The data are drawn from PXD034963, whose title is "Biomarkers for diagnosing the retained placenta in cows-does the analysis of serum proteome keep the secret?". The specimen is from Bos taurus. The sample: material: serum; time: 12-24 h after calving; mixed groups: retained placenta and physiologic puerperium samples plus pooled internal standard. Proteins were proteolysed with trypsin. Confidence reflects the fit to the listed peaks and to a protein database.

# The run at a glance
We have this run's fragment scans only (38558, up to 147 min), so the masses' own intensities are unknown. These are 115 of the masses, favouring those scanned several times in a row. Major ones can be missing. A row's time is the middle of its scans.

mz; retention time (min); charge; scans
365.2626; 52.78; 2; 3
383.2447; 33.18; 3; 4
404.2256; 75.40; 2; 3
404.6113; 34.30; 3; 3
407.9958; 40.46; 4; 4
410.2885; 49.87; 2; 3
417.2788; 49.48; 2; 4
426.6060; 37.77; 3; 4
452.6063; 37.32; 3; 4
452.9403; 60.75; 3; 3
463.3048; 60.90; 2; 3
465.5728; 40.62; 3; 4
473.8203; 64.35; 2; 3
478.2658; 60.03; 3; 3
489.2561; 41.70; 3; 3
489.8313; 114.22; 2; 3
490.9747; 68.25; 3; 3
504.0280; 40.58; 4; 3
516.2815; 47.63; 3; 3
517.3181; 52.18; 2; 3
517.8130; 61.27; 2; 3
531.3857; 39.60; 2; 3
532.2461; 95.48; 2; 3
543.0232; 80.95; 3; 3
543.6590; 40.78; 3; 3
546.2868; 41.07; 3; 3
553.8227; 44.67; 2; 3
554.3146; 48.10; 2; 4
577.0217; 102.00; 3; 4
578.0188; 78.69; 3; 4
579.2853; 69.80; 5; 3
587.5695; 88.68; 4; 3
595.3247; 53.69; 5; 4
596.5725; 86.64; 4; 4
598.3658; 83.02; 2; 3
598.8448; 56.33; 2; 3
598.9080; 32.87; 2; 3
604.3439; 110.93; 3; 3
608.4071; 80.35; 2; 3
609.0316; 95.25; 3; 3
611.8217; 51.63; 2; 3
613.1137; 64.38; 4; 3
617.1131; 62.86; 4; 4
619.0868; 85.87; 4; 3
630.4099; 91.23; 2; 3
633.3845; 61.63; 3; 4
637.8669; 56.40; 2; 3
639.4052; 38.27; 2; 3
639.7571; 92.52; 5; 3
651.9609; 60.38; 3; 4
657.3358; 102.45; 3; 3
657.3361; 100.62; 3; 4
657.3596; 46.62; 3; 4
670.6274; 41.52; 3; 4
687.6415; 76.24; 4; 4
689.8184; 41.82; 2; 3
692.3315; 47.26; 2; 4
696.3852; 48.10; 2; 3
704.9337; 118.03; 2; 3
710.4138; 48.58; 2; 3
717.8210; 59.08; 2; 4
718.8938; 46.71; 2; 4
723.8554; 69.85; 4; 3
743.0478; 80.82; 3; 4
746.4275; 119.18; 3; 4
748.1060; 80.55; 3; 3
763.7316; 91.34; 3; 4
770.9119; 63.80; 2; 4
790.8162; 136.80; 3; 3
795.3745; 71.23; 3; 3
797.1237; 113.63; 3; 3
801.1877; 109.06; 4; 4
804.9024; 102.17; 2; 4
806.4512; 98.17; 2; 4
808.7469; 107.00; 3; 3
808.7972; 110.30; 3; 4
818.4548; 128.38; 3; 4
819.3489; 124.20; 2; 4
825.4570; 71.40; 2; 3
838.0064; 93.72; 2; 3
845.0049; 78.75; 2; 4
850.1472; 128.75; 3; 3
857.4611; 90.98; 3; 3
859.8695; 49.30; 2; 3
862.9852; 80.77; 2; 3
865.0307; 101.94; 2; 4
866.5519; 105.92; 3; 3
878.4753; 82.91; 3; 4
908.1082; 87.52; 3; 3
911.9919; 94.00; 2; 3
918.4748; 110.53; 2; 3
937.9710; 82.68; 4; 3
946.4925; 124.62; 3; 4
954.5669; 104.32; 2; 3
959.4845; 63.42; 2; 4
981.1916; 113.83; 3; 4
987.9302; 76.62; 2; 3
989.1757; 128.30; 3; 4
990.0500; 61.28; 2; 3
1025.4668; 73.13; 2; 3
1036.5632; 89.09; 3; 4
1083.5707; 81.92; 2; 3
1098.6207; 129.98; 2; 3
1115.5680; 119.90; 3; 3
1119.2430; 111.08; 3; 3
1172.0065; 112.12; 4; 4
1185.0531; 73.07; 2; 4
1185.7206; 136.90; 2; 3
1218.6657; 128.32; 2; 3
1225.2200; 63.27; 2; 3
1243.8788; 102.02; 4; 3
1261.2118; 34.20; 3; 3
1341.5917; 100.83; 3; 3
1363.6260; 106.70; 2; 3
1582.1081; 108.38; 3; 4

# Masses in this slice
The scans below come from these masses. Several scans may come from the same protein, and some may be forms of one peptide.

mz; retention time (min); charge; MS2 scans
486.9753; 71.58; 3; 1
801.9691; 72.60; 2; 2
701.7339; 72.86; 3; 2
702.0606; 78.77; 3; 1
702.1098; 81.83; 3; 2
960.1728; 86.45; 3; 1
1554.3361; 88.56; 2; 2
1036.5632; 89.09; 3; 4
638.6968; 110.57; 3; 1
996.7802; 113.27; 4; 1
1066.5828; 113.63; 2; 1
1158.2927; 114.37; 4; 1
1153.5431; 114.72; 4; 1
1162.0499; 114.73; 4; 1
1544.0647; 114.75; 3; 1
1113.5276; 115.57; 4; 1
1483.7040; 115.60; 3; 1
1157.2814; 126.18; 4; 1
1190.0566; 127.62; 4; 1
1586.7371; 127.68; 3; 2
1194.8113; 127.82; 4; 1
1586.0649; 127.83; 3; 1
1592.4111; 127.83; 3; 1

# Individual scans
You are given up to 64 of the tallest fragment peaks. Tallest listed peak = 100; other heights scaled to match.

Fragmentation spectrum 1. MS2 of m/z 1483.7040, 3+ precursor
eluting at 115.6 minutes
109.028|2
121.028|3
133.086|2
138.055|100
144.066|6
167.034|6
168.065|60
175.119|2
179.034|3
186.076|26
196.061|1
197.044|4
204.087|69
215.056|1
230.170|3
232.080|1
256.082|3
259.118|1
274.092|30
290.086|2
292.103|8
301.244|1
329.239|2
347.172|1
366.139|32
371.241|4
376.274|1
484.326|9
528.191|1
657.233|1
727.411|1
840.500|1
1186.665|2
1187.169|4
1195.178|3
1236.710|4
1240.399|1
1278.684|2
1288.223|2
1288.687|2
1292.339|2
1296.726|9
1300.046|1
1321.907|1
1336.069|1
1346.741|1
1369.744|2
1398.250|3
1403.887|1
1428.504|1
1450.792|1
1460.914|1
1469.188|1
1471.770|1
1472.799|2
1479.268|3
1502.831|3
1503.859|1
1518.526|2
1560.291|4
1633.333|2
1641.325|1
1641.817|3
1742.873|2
What each peak is: y1 175.119, y3 371.241, y4 484.326, y6 727.411, y7 840.500, b1 329.239, b11 1450.792, a1 301.244, ox HexNAc fragment 138.055, ox HexNAc fragment 144.066, ox HexNAc-2H2O 168.065, ox HexNAc-H2O 186.076, ox HexNAc 204.087, ox NeuAc-H2O 274.092, ox NeuAc 292.103, ox HexHexNAc 366.139, ox Hex2HexNAc 528.191, ox HexHexNAcNeuAc 657.233, Y0++ 1195.178, Y1++ 1296.726, Y1+Fuc++ 1369.744, Y2++ 1398.250, Y5++ 1641.325, whole tag 230.170, Y5++ isotope 1641.817
Likeliest peptide: (+229.16)-VTN(+2059.73)ETLTLTFTVLQDIPVR, 90%

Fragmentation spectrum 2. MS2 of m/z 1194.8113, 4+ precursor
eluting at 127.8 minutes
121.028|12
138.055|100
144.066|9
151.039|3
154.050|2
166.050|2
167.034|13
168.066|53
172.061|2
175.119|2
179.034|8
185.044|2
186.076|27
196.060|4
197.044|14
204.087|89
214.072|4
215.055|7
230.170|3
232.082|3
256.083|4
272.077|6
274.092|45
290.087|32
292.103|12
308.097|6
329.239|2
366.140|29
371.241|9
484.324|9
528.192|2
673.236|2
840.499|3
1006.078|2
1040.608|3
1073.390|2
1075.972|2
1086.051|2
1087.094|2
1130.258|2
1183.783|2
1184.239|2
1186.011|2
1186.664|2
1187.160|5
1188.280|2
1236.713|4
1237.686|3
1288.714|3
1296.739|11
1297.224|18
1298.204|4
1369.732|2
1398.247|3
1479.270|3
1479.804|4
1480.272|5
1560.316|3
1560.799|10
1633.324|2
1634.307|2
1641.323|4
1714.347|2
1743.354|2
What each peak is: -
Likeliest peptide: no confident match

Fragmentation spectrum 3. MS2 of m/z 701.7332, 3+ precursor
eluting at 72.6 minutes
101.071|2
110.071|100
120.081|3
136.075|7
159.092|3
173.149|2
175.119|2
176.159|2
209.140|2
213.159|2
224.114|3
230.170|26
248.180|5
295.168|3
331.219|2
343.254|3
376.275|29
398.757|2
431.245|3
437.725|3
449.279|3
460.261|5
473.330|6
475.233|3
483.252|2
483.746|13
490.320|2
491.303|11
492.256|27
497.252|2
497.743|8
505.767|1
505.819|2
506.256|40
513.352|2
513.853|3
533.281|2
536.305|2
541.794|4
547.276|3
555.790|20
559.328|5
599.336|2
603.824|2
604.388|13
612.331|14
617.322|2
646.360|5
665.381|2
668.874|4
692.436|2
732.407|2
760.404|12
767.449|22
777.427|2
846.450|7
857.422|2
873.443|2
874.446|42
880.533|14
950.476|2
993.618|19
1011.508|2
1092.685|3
What each peak is: y1 376.275, y2 491.303, y3 604.388, y4 767.449, y5 880.533, y6 993.618, y7 1092.685, b1 331.219, b2 460.261, b3 559.328, b4 646.360, b5 760.404, b6 874.446, b7 1011.508, b7++ 506.256, b8++ 555.790, b9++ 612.331, b10++ 668.874, b6-NH3 857.422, b7-H2O++ 497.252, b7-NH3++ 497.743, b8-NH3++ 547.276, b9-NH3++ 603.824, a5 732.407, a6 846.450, internal-VL 213.159, immonium H 110.071, immonium Y 136.075, whole tag 230.170
Likeliest peptide: (+229.16)-TEVSNNHVLIYLDK(+229.16), 99%

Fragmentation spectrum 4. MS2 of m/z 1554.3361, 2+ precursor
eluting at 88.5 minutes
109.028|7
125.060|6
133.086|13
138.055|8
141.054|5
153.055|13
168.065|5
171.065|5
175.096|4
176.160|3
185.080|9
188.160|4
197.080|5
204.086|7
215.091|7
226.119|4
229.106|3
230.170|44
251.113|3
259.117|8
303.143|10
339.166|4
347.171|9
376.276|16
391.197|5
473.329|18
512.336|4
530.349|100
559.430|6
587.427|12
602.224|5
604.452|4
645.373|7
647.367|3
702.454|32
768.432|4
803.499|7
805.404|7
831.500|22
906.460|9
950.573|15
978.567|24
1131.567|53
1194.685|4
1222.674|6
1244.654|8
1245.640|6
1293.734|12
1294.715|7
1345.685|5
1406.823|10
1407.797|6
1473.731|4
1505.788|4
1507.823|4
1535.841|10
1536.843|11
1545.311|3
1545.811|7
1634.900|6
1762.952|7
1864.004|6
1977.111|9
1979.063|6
What each peak is: y1 376.276, y2 473.329, y3 530.349, y4 645.373, y5 805.404, y6 906.460, y8 1131.567, y9 1244.654, y10 1345.685, y11 1473.731, b1 587.427, b2 702.454, b3 831.500, b4 978.567, b6 1222.674, b7 1293.734, b8 1406.823, b9 1535.841, b10 1634.900, b11 1762.952, b12 1864.004, b13 1977.111, y3-H2O 512.336, a1 559.430, a3 803.499, a4 950.573, a6 1194.685, precursor-H2O++ 1545.311, precursor-NH3++ 1545.811, internal-PQ 226.119, internal-PQTC(+57.02)D 602.224, whole tag 230.170, b9 isotope 1536.843
Likeliest peptide: (+229.16)-K(+229.16)DEFPFALEVQTLPQTC(+57.02)DGPK(+229.16), 99%

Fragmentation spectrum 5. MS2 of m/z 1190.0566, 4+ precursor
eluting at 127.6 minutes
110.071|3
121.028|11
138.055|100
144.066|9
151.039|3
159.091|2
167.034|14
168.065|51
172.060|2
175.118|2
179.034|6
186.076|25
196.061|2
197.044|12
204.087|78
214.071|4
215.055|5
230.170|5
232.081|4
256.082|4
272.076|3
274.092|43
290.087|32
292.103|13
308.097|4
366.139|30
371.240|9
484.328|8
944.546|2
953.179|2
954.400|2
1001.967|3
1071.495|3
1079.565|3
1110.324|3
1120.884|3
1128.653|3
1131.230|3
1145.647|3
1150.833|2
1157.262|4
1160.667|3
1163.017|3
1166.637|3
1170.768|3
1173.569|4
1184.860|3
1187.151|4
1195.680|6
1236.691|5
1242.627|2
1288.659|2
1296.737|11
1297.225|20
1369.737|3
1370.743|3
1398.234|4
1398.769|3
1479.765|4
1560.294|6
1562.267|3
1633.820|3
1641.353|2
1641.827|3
What each peak is: -
Likeliest peptide: unidentified

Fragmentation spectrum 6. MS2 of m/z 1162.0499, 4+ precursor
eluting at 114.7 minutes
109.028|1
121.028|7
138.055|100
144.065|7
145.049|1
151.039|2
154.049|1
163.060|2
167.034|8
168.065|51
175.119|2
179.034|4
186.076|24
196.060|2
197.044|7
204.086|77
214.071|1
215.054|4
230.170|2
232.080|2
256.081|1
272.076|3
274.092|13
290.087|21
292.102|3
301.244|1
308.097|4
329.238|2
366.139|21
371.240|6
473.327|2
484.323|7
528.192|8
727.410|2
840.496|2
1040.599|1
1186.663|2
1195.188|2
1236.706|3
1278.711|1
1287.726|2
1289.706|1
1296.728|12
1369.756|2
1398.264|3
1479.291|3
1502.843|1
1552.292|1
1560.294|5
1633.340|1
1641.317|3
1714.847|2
What each peak is: y1 175.119, y3 371.240, y4 484.323, y6 727.410, y7 840.496, y9 1040.599, y13 1502.843, b1 329.238, a1 301.244, ox HexNAc fragment 138.055, ox HexNAc fragment 144.065, ox HexNAc-2H2O 168.065, ox HexNAc-H2O 186.076, ox HexNAc 204.086, ox NeuGc-H2O 290.087, ox NeuGc 308.097, ox HexHexNAc 366.139, ox Hex2HexNAc 528.192, Y0++ 1195.188, Y1++ 1296.728, Y2++ 1398.264, Y3++ 1479.291, whole tag 230.170
Likeliest peptide: (+229.16)-VTNETLTLTFTVLQDIPVR plus an N-glycan near 2254 Da; its composition is open, taking the precursor as the M+2 isotope peak, 90%

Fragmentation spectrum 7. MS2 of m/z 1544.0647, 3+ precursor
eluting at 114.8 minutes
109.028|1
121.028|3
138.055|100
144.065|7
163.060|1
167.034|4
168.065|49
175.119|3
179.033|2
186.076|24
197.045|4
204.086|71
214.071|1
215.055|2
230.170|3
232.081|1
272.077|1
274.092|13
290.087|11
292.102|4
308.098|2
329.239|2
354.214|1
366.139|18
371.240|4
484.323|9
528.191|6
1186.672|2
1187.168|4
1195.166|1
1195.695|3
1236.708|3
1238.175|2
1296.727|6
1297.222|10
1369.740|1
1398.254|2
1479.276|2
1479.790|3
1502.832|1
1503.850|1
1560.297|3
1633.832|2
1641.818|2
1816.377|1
What each peak is: y1 175.119, y3 371.240, y4 484.323, b1 329.239, y3-NH3 354.214, ox HexNAc fragment 138.055, ox HexNAc fragment 144.065, ox HexNAc-2H2O 168.065, ox HexNAc-H2O 186.076, ox HexNAc 204.086, ox HexHexNAc 366.139, ox Hex2HexNAc 528.191, Y1++ 1296.727, Y1+Fuc++ 1369.740, Y2++ 1398.254, Y3++ 1479.276, whole tag 230.170, Y1++ isotope 1297.222, Y3++ isotope 1479.790
Likeliest peptide: (+229.16)-VTNETLTLTFTVLQDIPVR with an N-glycan of about 2239 Da, composition not settled, taking the precursor as the M+2 isotope peak, 90%

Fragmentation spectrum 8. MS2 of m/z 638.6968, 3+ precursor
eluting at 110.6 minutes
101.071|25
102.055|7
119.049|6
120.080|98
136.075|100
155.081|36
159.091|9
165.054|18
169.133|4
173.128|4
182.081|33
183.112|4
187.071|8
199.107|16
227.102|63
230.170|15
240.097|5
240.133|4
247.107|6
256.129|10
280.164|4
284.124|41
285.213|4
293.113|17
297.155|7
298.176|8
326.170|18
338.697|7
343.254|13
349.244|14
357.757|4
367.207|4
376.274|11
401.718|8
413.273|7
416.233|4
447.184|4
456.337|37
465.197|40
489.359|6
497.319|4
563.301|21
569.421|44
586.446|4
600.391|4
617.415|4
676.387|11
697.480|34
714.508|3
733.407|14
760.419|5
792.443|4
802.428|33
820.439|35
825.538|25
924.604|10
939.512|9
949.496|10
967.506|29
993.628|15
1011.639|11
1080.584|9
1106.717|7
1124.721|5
What each peak is: y1 182.081, y4 465.197, b1 343.254, b2 456.337, b3 569.421, b4 697.480, b5 825.538, b6 924.604, b7 1011.639, b8 1124.721, y2-H2O 293.113, y4-H2O 447.184, b7-H2O 993.628, b8-H2O 1106.717, internal-SLP-H2O 280.164, internal-PGE 284.124, internal-SLP 298.176, internal-PEV 326.170, immonium Q 101.071, immonium E 102.055, immonium Y 136.075, whole tag 230.170
Likeliest peptide: (+229.16)-LLLQQVSLPEVPGEY, 99%

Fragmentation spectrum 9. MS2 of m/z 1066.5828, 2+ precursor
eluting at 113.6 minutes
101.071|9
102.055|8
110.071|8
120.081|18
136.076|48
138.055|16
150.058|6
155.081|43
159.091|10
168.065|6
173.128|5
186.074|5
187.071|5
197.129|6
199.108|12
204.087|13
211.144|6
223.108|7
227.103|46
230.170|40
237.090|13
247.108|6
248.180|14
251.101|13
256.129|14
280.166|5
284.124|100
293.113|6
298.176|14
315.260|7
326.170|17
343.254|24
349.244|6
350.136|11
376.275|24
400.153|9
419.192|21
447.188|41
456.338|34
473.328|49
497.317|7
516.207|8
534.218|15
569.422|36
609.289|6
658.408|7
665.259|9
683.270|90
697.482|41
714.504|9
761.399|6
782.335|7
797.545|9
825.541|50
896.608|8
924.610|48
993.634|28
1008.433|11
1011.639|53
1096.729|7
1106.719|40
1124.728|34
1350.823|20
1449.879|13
Compared with scan 8, this peptide measures about 218.08 Da heavier. Shared peaks include that scan's b1, b2, b3, b4, b5, b6, b7 and b8. Shifted by that mass: scan 8's y1 to 400.153 (y3 here), y4 to 683.270 (y6 here).
What each peak is: y1 150.058, y2 237.090, y3 400.153, y6 683.270, y7 782.335, y9 1008.433, b1 343.254, b2 456.338, b3 569.422, b4 697.482, b5 825.541, b6 924.610, b7 1011.639, b8 1124.728, b10 1350.823, b11 1449.879, y6-H2O 665.259, b7-H2O 993.634, b8-H2O 1106.719, a1 315.260, a5 797.545, a6 896.608, a8 1096.729, internal-PG 155.081, internal-GE 187.071, internal-VP 197.129, internal-PE-CO 199.108, internal-LP 211.144, internal-YS-CO 223.108, internal-PE 227.103, internal-YS 251.101, internal-SLP-H2O 280.166, internal-PGE 284.124, internal-EY 293.113, internal-SLP 298.176, internal-PEV 326.170, internal-GEY 350.136, internal-PGEY 447.188, internal-PGEYS 534.218, internal-PEVPGE 609.289, immonium Q 101.071, immonium E 102.055, immonium Y 136.076, whole tag 230.170
Likeliest peptide: (+229.16)-LLLQQVSLPEVPGEYSM, 99%

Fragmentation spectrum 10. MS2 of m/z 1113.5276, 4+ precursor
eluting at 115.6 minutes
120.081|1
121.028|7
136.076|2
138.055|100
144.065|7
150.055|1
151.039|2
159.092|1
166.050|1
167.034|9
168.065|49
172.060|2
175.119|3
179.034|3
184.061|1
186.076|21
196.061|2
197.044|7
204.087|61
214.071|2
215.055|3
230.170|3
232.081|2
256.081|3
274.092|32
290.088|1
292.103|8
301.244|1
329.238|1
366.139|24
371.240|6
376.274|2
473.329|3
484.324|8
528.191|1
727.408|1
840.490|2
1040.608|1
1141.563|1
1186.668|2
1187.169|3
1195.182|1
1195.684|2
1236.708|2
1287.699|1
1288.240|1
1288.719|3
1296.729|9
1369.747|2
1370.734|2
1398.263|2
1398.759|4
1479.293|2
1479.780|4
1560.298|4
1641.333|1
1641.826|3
What each peak is: y1 175.119, y3 371.240, y4 484.324, y6 727.408, y7 840.490, y9 1040.608, y11 1288.719, b1 329.238, a1 301.244, ox HexNAc fragment 138.055, ox HexNAc fragment 144.065, ox HexNAc-2H2O 168.065, ox HexNAc-H2O 186.076, ox HexNAc 204.087, ox NeuAc-H2O 274.092, ox NeuAc 292.103, ox HexHexNAc 366.139, ox Hex2HexNAc 528.191, Y0++ 1195.182, Y1++ 1296.729, Y1+Fuc++ 1369.747, Y2++ 1398.263, Y3++ 1479.293, Y4++ 1560.298, Y5++ 1641.333, immonium F 120.081, whole tag 230.170, Y0++ isotope 1195.684, Y2++ isotope 1398.759, Y5++ isotope 1641.826
Likeliest peptide: (+229.16)-VTN(+2059.73)ETLTLTFTVLQDIPVR isolated at M+2, 90%

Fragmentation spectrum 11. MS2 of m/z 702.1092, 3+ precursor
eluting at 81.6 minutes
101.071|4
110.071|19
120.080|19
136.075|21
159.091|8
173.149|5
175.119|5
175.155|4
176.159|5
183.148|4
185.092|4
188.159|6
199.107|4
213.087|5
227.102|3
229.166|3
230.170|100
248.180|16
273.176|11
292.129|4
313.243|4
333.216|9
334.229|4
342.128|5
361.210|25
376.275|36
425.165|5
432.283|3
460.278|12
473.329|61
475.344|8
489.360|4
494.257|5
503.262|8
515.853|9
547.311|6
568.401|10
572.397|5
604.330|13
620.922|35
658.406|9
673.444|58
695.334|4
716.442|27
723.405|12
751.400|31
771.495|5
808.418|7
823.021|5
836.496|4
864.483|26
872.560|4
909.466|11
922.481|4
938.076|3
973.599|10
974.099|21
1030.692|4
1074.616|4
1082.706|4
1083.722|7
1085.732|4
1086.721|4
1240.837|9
What each peak is: y1 376.275, y2 475.344, y4 673.444, y5 1030.692, y5++ 515.853, y6++ 572.397, y7 1240.837, y7++ 620.922, y11++ 823.021, y12++ 872.560, b1 361.210, b2 460.278, b3 547.311, b4 604.330, b5 751.400, b6 864.483, b8 1074.616, b9++ 716.442, a1 333.216, a2 432.283, a5 723.405, internal-PT 199.107, internal-SGF 292.129, internal-PLK(+229.16) 568.401, immonium F 120.080, whole tag 230.170
Likeliest peptide: (+229.16)-MVSGFIPLK(+229.16)PTVK(+229.16), 99%

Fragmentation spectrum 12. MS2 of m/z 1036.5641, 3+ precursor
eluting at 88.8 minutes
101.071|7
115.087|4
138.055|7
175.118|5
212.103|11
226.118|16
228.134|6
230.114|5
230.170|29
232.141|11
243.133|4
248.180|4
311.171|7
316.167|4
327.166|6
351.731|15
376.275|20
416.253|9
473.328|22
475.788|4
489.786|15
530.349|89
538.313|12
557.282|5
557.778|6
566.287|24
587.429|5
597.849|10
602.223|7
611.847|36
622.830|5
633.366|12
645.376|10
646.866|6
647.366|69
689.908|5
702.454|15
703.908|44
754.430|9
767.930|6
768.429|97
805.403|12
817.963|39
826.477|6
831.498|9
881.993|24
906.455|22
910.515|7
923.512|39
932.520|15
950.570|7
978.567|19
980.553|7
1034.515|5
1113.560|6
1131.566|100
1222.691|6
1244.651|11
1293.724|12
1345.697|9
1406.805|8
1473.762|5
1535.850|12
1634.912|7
The same neutral mass as scan 4, in a different charge state and at about the same time. The peaks in common include that scan's y3, y4, y5, y6, y8, y9, y10 and y11.
What each peak is: y1 376.275, y2 473.328, y3 530.349, y4 645.376, y5 805.403, y6 906.455, y7 1034.515, y8 1131.566, y8++ 566.287, y9 1244.651, y9++ 622.830, y10 1345.697, y11 1473.762, b1 587.429, b2 702.454, b2++ 351.731, b3 831.498, b3++ 416.253, b4 978.567, b4++ 489.786, b5++ 538.313, b6 1222.691, b6++ 611.847, b7 1293.724, b7++ 647.366, b8 1406.805, b8++ 703.908, b9 1535.850, b9++ 768.429, b10 1634.912, b10++ 817.963, b11++ 881.993, b12++ 932.520, y8-H2O 1113.560, y8-H2O++ 557.282, y8-NH3++ 557.778, b12-H2O++ 923.512, b13-NH3++ 980.553, a4 950.570, internal-QT-H2O 212.103, internal-PQ 226.118, internal-VQ 228.134, internal-QT 230.114, internal-LE 243.133, internal-PFA 316.167, internal-PQT 327.166, internal-PQTC(+57.02)D 602.223, immonium Q 101.071, whole tag 230.170
Likeliest peptide: (+229.16)-K(+229.16)DEFPFALEVQTLPQTC(+57.02)DGPK(+229.16), 99%

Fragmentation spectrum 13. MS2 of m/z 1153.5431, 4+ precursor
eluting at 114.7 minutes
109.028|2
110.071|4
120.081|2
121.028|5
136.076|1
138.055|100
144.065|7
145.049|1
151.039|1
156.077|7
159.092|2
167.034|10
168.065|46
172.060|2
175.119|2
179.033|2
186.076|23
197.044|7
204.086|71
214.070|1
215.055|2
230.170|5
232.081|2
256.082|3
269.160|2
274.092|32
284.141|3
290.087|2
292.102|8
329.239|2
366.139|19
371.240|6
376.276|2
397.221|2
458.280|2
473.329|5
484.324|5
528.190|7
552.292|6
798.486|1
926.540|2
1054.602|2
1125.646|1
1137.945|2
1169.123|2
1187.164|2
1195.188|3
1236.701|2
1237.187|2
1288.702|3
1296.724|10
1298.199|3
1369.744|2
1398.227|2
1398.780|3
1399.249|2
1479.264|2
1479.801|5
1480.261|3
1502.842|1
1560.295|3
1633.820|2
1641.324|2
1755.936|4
What each peak is: y1 175.119, y3 371.240, y4 484.324, y13 1502.842, b1 329.239, ox HexNAc fragment 138.055, ox HexNAc fragment 144.065, ox HexNAc-2H2O 168.065, ox HexNAc-H2O 186.076, ox HexNAc 204.086, ox NeuAc-H2O 274.092, ox NeuAc 292.102, ox HexHexNAc 366.139, ox Hex2HexNAc 528.190, Y0++ 1195.188, Y1++ 1296.724, Y1+Fuc++ 1369.744, Y4++ 1560.295, Y5++ 1641.324, immonium F 120.081, whole tag 230.170
Likeliest peptide: (+229.16)-VTN(+2221.79)ETLTLTFTVLQDIPVR, 90%

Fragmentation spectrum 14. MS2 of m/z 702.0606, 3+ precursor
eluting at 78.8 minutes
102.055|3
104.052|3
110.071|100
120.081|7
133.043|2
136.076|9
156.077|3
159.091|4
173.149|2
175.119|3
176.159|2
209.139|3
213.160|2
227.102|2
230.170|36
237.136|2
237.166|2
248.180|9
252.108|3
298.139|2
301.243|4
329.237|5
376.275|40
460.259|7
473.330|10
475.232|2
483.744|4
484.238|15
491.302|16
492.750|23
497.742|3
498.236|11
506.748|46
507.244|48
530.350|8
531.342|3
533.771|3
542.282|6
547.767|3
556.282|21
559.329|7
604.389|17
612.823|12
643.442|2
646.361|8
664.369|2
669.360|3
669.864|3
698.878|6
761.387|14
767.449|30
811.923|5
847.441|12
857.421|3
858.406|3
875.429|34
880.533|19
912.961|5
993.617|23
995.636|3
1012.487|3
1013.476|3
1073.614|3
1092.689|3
Compared with scan 3, the neutral mass is about 0.98 Da heavier. Recurring here: scan 3's b4, y1, y2, y3, y4, y5, y6 and y7. Moved by the same mass, divided by the ion's charge: scan 3's b5 to 761.387, b6 to 875.429, b7 to 1012.487, b7++ to 506.748, b8++ to 556.282.
What each peak is: y1 376.275, y2 491.302, y3 604.389, y4 767.449, y5 880.533, y6 993.617, y7 1092.689, b2 460.259, b3 559.329, b4 646.361, b5 761.387, b6 875.429, b7 1012.487, b7++ 506.748, b8++ 556.282, b9++ 612.823, b10++ 669.360, b6-H2O 857.421, b6-NH3 858.406, b7-H2O++ 497.742, b7-NH3++ 498.236, b8-NH3++ 547.767, internal-HV-CO 209.139, internal-VL 213.160, internal-HV 237.136, internal-NH 252.108, immonium E 102.055, immonium H 110.071, immonium Y 136.076, whole tag 230.170, b10++ isotope 669.864
Likeliest peptide: (+229.16)-TEVSN(+0.98)NHVLIYLDK(+229.16), 95%

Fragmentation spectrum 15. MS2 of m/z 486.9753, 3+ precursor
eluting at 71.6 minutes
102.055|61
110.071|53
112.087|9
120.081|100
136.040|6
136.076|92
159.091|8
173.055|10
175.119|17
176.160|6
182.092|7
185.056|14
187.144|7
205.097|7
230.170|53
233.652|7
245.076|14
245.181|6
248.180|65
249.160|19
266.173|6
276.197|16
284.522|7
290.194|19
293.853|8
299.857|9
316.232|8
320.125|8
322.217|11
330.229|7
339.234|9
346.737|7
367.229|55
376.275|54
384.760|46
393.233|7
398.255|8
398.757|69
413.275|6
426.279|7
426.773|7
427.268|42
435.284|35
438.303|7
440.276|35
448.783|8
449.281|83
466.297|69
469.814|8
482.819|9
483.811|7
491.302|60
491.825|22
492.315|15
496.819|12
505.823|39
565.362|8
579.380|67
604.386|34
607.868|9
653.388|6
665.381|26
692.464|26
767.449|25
Compared with scan 3, the neutral mass is about 644.27 Da lighter. Shared peaks include that scan's y1, y2, y3 and y4. Moved by the same mass, divided by the ion's charge: scan 3's b7 to 367.229 (b1 here), b8++ to 233.652 (b2++ here), b9++ to 290.194 (b3++ here), b10++ to 346.737 (b4++ here).
What each peak is: y1 376.275, y2 491.302, y3 604.386, y4 767.449, b1 367.229, b2 466.297, b2++ 233.652, b3 579.380, b3++ 290.194, b4 692.464, b4++ 346.737, a1 339.234, a2 438.303, immonium H 110.071, immonium Y 136.076, whole tag 230.170
Likeliest peptide: (+229.16)-HVLIYLDK(+229.16), 99%

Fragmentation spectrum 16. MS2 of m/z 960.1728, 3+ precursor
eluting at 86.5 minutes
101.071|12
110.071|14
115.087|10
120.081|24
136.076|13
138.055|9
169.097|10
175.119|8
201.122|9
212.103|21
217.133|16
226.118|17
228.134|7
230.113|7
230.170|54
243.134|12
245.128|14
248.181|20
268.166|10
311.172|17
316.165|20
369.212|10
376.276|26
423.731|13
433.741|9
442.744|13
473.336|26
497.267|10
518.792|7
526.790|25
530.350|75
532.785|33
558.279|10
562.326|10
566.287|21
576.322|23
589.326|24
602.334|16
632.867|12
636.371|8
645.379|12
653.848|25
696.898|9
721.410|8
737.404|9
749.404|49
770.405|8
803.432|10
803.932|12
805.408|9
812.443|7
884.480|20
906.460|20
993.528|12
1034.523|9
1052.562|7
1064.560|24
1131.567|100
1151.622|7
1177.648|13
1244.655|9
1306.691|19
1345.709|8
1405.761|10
Relative to scan 4, this peptide measures about 229.16 Da lighter. Shared peaks include scan 4's y1, y3, y4, y5, y6, y8, y9 and y10. Shifted by that mass: scan 4's b3 to 602.334, b4 to 749.404, b6 to 993.528, b7 to 1064.560, b8 to 1177.648.
What each peak is: y1 376.276, y3 530.350, y4 645.379, y5 805.408, y6 906.460, y7 1034.523, y8 1131.567, y8++ 566.287, y9 1244.655, y10 1345.709, b3 602.334, b4 749.404, b5++ 423.731, b6 993.528, b6++ 497.267, b7 1064.560, b7++ 532.785, b8 1177.648, b8++ 589.326, b9 1306.691, b9++ 653.848, b10 1405.761, a4 721.410, internal-QT-H2O 212.103, internal-FP-CO 217.133, internal-PQ 226.118, internal-VQ 228.134, internal-QT 230.113, internal-LE 243.134, internal-FP 245.128, internal-PFA 316.165, immonium Q 101.071, immonium F 120.081, whole tag 230.170
Likeliest peptide: K(+229.16)DEFPFALEVQTLPQTC(+57.02)DGPK(+229.16), 95%

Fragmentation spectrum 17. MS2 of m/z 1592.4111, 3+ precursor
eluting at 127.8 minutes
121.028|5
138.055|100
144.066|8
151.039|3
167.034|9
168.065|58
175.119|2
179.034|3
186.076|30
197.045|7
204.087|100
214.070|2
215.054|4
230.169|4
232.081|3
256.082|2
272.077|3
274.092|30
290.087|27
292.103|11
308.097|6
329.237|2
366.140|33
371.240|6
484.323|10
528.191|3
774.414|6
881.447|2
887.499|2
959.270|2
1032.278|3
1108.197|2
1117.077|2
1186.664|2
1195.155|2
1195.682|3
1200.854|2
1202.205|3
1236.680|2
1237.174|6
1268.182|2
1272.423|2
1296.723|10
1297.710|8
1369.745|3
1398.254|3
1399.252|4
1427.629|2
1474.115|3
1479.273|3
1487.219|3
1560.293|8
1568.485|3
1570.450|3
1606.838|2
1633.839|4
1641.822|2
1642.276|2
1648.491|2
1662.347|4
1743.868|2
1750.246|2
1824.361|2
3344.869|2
What each peak is: y1 175.119, y3 371.240, y4 484.323, b1 329.237, b5 774.414, b6 887.499, ox HexNAc fragment 138.055, ox HexNAc fragment 144.066, ox HexNAc-2H2O 168.065, ox HexNAc-H2O 186.076, ox HexNAc 204.087, ox HexHexNAc 366.140, ox Hex2HexNAc 528.191, Y1++ 1296.723, Y1+Fuc++ 1369.745, Y2++ 1398.254, Y3++ 1479.273, Y4++ 1560.293, whole tag 230.169
Likeliest peptide: (+229.16)-VTNETLTLTFTVLQDIPVR carrying about 2385 Da of N-glycan of unsettled composition, taking the precursor as the M+1 isotope peak, 90%

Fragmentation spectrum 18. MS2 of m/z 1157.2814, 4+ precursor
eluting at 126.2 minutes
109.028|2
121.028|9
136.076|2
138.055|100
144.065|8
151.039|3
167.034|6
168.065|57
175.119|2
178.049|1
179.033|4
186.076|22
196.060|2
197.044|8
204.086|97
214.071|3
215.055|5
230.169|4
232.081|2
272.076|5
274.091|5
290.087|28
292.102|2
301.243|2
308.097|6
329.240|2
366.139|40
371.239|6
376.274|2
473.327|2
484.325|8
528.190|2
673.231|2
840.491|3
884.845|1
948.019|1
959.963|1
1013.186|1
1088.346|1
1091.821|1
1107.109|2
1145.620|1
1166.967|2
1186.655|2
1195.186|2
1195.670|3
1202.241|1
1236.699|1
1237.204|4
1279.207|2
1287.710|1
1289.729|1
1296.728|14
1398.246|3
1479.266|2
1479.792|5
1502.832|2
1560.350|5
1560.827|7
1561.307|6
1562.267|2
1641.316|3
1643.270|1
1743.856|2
What each peak is: y1 175.119, y3 371.239, y4 484.325, y7 840.491, y13 1502.832, b1 329.240, a1 301.243, ox HexNAc fragment 138.055, ox HexNAc fragment 144.065, ox HexNAc-2H2O 168.065, ox HexNAc-H2O 186.076, ox HexNAc 204.086, ox NeuGc-H2O 290.087, ox NeuGc 308.097, ox HexHexNAc 366.139, ox Hex2HexNAc 528.190, Y0++ 1195.186, Y1++ 1296.728, Y2++ 1398.246, Y3++ 1479.266, Y5++ 1641.316, whole tag 230.169
Likeliest peptide: (+229.16)-VTNETLTLTFTVLQDIPVR carrying about 2237 Da of N-glycan of unsettled composition, 90%

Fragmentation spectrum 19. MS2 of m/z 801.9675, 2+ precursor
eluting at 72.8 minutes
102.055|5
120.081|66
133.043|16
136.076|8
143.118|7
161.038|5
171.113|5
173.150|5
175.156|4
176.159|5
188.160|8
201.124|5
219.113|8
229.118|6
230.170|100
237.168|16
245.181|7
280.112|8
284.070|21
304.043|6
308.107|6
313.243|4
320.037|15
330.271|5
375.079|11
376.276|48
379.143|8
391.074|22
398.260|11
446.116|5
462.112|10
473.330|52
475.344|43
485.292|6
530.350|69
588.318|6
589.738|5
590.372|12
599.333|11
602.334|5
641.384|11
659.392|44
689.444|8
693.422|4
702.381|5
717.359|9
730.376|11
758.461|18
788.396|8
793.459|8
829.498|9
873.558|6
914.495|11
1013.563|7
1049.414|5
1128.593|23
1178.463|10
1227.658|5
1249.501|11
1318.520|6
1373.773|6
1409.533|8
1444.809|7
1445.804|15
What each peak is: y1 376.276, y2 475.344, y3 590.372, y4 689.444, y6 873.558, b2 398.260, b3 485.292, b4 599.333, b5 730.376, b7 914.495, b8 1013.563, b9 1128.593, b10 1227.658, a5 702.381, precursor-NH3++ 793.459, whole tag 230.170
Likeliest peptide: (+229.16)-PASNMAIVDVK(+229.16), 99%

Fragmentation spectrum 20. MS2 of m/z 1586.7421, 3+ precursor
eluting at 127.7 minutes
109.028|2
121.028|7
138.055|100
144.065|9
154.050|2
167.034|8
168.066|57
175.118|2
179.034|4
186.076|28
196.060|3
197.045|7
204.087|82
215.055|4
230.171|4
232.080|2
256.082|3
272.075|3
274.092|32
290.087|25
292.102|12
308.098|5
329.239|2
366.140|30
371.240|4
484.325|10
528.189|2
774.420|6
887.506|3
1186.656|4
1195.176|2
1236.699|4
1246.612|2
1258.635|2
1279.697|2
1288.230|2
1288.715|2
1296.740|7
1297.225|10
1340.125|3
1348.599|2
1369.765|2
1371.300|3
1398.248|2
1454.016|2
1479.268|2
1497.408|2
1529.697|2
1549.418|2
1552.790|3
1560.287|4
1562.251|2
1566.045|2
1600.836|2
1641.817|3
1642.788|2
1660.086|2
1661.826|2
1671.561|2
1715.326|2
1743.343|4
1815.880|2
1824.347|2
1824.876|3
What each peak is: y1 175.118, y3 371.240, y4 484.325, y11 1288.715, b1 329.239, b5 774.420, b6 887.506, ox HexNAc fragment 138.055, ox HexNAc fragment 144.065, ox HexNAc-2H2O 168.066, ox HexNAc-H2O 186.076, ox HexNAc 204.087, ox NeuAc-H2O 274.092, ox NeuGc-H2O 290.087, ox NeuAc 292.102, ox NeuGc 308.098, ox HexHexNAc 366.140, ox Hex2HexNAc 528.189, Y0++ 1195.176, Y2++ 1398.248, whole tag 230.171
Likeliest peptide: (+229.16)-VTN(+2366.83)ETLTLTFTVLQDIPVR isolated at M+2, 90%

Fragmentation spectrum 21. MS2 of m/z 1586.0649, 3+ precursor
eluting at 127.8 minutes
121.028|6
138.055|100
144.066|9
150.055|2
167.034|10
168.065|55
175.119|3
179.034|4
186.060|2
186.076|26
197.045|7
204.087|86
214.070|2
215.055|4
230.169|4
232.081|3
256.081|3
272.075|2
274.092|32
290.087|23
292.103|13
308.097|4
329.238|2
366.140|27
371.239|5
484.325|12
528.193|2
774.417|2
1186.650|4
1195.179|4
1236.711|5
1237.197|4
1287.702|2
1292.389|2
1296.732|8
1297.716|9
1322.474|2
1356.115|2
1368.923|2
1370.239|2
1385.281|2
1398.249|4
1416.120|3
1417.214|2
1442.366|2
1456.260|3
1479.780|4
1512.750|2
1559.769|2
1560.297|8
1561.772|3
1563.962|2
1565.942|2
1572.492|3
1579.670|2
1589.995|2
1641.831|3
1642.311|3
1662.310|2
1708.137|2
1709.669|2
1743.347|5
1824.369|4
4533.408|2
What each peak is: y1 175.119, y3 371.239, y4 484.325, b1 329.238, b5 774.417, ox HexNAc fragment 138.055, ox HexNAc fragment 144.066, ox HexNAc-2H2O 168.065, ox HexNAc-H2O 186.076, ox HexNAc 204.087, ox NeuAc-H2O 274.092, ox NeuAc 292.103, ox HexHexNAc 366.140, ox Hex2HexNAc 528.193, Y0++ 1195.179, Y1++ 1296.732, Y2++ 1398.249, Y4++ 1560.297, whole tag 230.169
Likeliest peptide: (+229.16)-VTNETLTLTFTVLQDIPVR plus an N-glycan near 2367 Da; its composition is open, 90%

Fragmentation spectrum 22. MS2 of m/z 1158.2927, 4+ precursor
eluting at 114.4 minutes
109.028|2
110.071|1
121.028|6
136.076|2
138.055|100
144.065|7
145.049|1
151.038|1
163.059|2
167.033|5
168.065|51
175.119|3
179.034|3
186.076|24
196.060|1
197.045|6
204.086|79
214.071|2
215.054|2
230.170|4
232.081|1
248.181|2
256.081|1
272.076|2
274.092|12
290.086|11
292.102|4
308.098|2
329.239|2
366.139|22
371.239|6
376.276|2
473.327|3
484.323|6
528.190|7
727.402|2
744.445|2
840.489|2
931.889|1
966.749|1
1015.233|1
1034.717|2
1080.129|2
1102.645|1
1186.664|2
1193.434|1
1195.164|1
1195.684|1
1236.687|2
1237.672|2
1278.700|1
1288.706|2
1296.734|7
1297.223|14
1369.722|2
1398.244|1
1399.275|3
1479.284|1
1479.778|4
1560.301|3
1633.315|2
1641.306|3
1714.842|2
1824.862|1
What each peak is: y1 175.119, y3 371.239, y4 484.323, y6 727.402, y7 840.489, y11 1288.706, b1 329.239, ox HexNAc fragment 138.055, ox HexNAc fragment 144.065, ox HexNAc-2H2O 168.065, ox HexNAc-H2O 186.076, ox HexNAc 204.086, ox HexHexNAc 366.139, ox Hex2HexNAc 528.190, Y0++ 1195.164, Y1++ 1296.734, Y2++ 1398.244, Y3++ 1479.284, Y4++ 1560.301, whole tag 230.170, Y3++ isotope 1479.778
Likeliest peptide: (+229.16)-VTNETLTLTFTVLQDIPVR, glycosylated (about 2239 Da of glycan, composition uncertain), taking the precursor as the M+2 isotope peak, 90%

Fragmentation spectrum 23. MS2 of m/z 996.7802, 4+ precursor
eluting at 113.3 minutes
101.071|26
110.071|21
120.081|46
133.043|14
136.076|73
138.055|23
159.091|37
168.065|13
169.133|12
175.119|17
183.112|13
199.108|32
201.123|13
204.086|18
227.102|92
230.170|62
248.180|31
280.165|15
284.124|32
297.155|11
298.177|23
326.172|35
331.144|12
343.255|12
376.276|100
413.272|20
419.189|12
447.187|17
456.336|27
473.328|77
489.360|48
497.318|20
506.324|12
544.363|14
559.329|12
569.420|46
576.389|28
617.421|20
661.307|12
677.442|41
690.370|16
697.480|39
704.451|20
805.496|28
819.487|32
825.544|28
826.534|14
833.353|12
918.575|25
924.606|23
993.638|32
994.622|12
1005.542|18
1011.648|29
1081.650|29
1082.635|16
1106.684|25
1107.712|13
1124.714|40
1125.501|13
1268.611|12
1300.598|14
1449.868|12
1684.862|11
Relative to scan 9, the neutral mass is about 1851.94 Da heavier. Shared peaks include scan 9's b2, b3, b4, b5, b6, b7, b8 and b11.
What each peak is: y1 376.276, y2 489.360, y3 576.389, y4 677.442, y5 805.496, y6 918.575, y7 1081.650, y13 1684.862, b1 343.255, b2 456.336, b3 569.420, b4 697.480, b5 825.544, b6 924.606, b7 1011.648, b8 1124.714, b11 1449.868, y10-H2O++ 690.370, b7-H2O 993.638, b7-NH3 994.622, b8-NH3 1107.712, internal-SL-H2O 183.112, internal-PE-CO 199.108, internal-SL 201.123, internal-PE 227.102, internal-SLP-H2O 280.165, internal-PGE 284.124, internal-SLP 298.177, internal-PEV 326.172, internal-PGEY 447.187, immonium Q 101.071, immonium C(cam) 133.043, immonium Y 136.076, whole tag 230.170
Likeliest peptide: (+229.16)-LLLQQVSLPEVPGEYSMSVTGEGC(+57.02)VYLQTSLK(+229.16), 99%

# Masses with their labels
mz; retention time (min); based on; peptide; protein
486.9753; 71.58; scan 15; (+229.16)-HVLIYLDK(+229.16); A2M
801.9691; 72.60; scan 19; (+229.16)-PASNMAIVDVK(+229.16); A2M
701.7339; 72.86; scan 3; (+229.16)-TEVSNNHVLIYLDK(+229.16); A2M
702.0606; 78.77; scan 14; (+229.16)-TEVSN(+0.98)NHVLIYLDK(+229.16); A2M
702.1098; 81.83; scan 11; (+229.16)-MVSGFIPLK(+229.16)PTVK(+229.16); A2M
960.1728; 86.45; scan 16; K(+229.16)DEFPFALEVQTLPQTC(+57.02)DGPK(+229.16); A2M
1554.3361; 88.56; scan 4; (+229.16)-K(+229.16)DEFPFALEVQTLPQTC(+57.02)DGPK(+229.16); A2M
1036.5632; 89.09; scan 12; (+229.16)-K(+229.16)DEFPFALEVQTLPQTC(+57.02)DGPK(+229.16); A2M
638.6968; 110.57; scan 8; (+229.16)-LLLQQVSLPEVPGEY; A2M
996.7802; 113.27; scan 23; (+229.16)-LLLQQVSLPEVPGEYSMSVTGEGC(+57.02)VYLQTSLK(+229.16); A2M
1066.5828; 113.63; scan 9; (+229.16)-LLLQQVSLPEVPGEYSM; A2M
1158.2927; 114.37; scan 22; (+229.16)-VTNETLTLTFTVLQDIPVR, glycosylated (about 2239 Da of glycan, composition uncertain), taking the precursor as the M+2 isotope peak; A2M
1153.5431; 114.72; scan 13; (+229.16)-VTN(+2221.79)ETLTLTFTVLQDIPVR; A2M
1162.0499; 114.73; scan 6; (+229.16)-VTNETLTLTFTVLQDIPVR carrying about 2254 Da of N-glycan of unsettled composition, taking the precursor as the M+2 isotope peak; A2M
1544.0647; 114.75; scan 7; (+229.16)-VTNETLTLTFTVLQDIPVR, glycosylated (about 2239 Da of glycan, composition uncertain), taking the precursor as the M+2 isotope peak; A2M
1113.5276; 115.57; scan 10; (+229.16)-VTN(+2059.73)ETLTLTFTVLQDIPVR isolated at M+2; A2M
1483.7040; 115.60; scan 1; (+229.16)-VTN(+2059.73)ETLTLTFTVLQDIPVR; A2M
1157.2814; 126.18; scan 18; (+229.16)-VTNETLTLTFTVLQDIPVR plus an N-glycan near 2237 Da; its composition is open; A2M
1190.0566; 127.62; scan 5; unassigned; -
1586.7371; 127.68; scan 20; (+229.16)-VTN(+2366.83)ETLTLTFTVLQDIPVR isolated at M+2; A2M
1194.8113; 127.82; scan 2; unassigned; -
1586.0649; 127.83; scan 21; (+229.16)-VTNETLTLTFTVLQDIPVR, glycosylated (about 2367 Da of glycan, composition uncertain); A2M
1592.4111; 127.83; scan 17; (+229.16)-VTNETLTLTFTVLQDIPVR plus an N-glycan near 2385 Da; its composition is open, taking the precursor as the M+1 isotope peak; A2M

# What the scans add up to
- Scans 1, 3, 4, 6, 7, 8, 9, 10, 11, 12, 13, 14, 15, 16, 17, 18, 19, 20, 21, 22 and 23: 9 peptides of Alpha-2-macroglobulin (A2M, Q7SIH1). These scans cover residues 1335-1366, 1373-1393, 1411-1434 and 1444-1476 of its 1510 residues.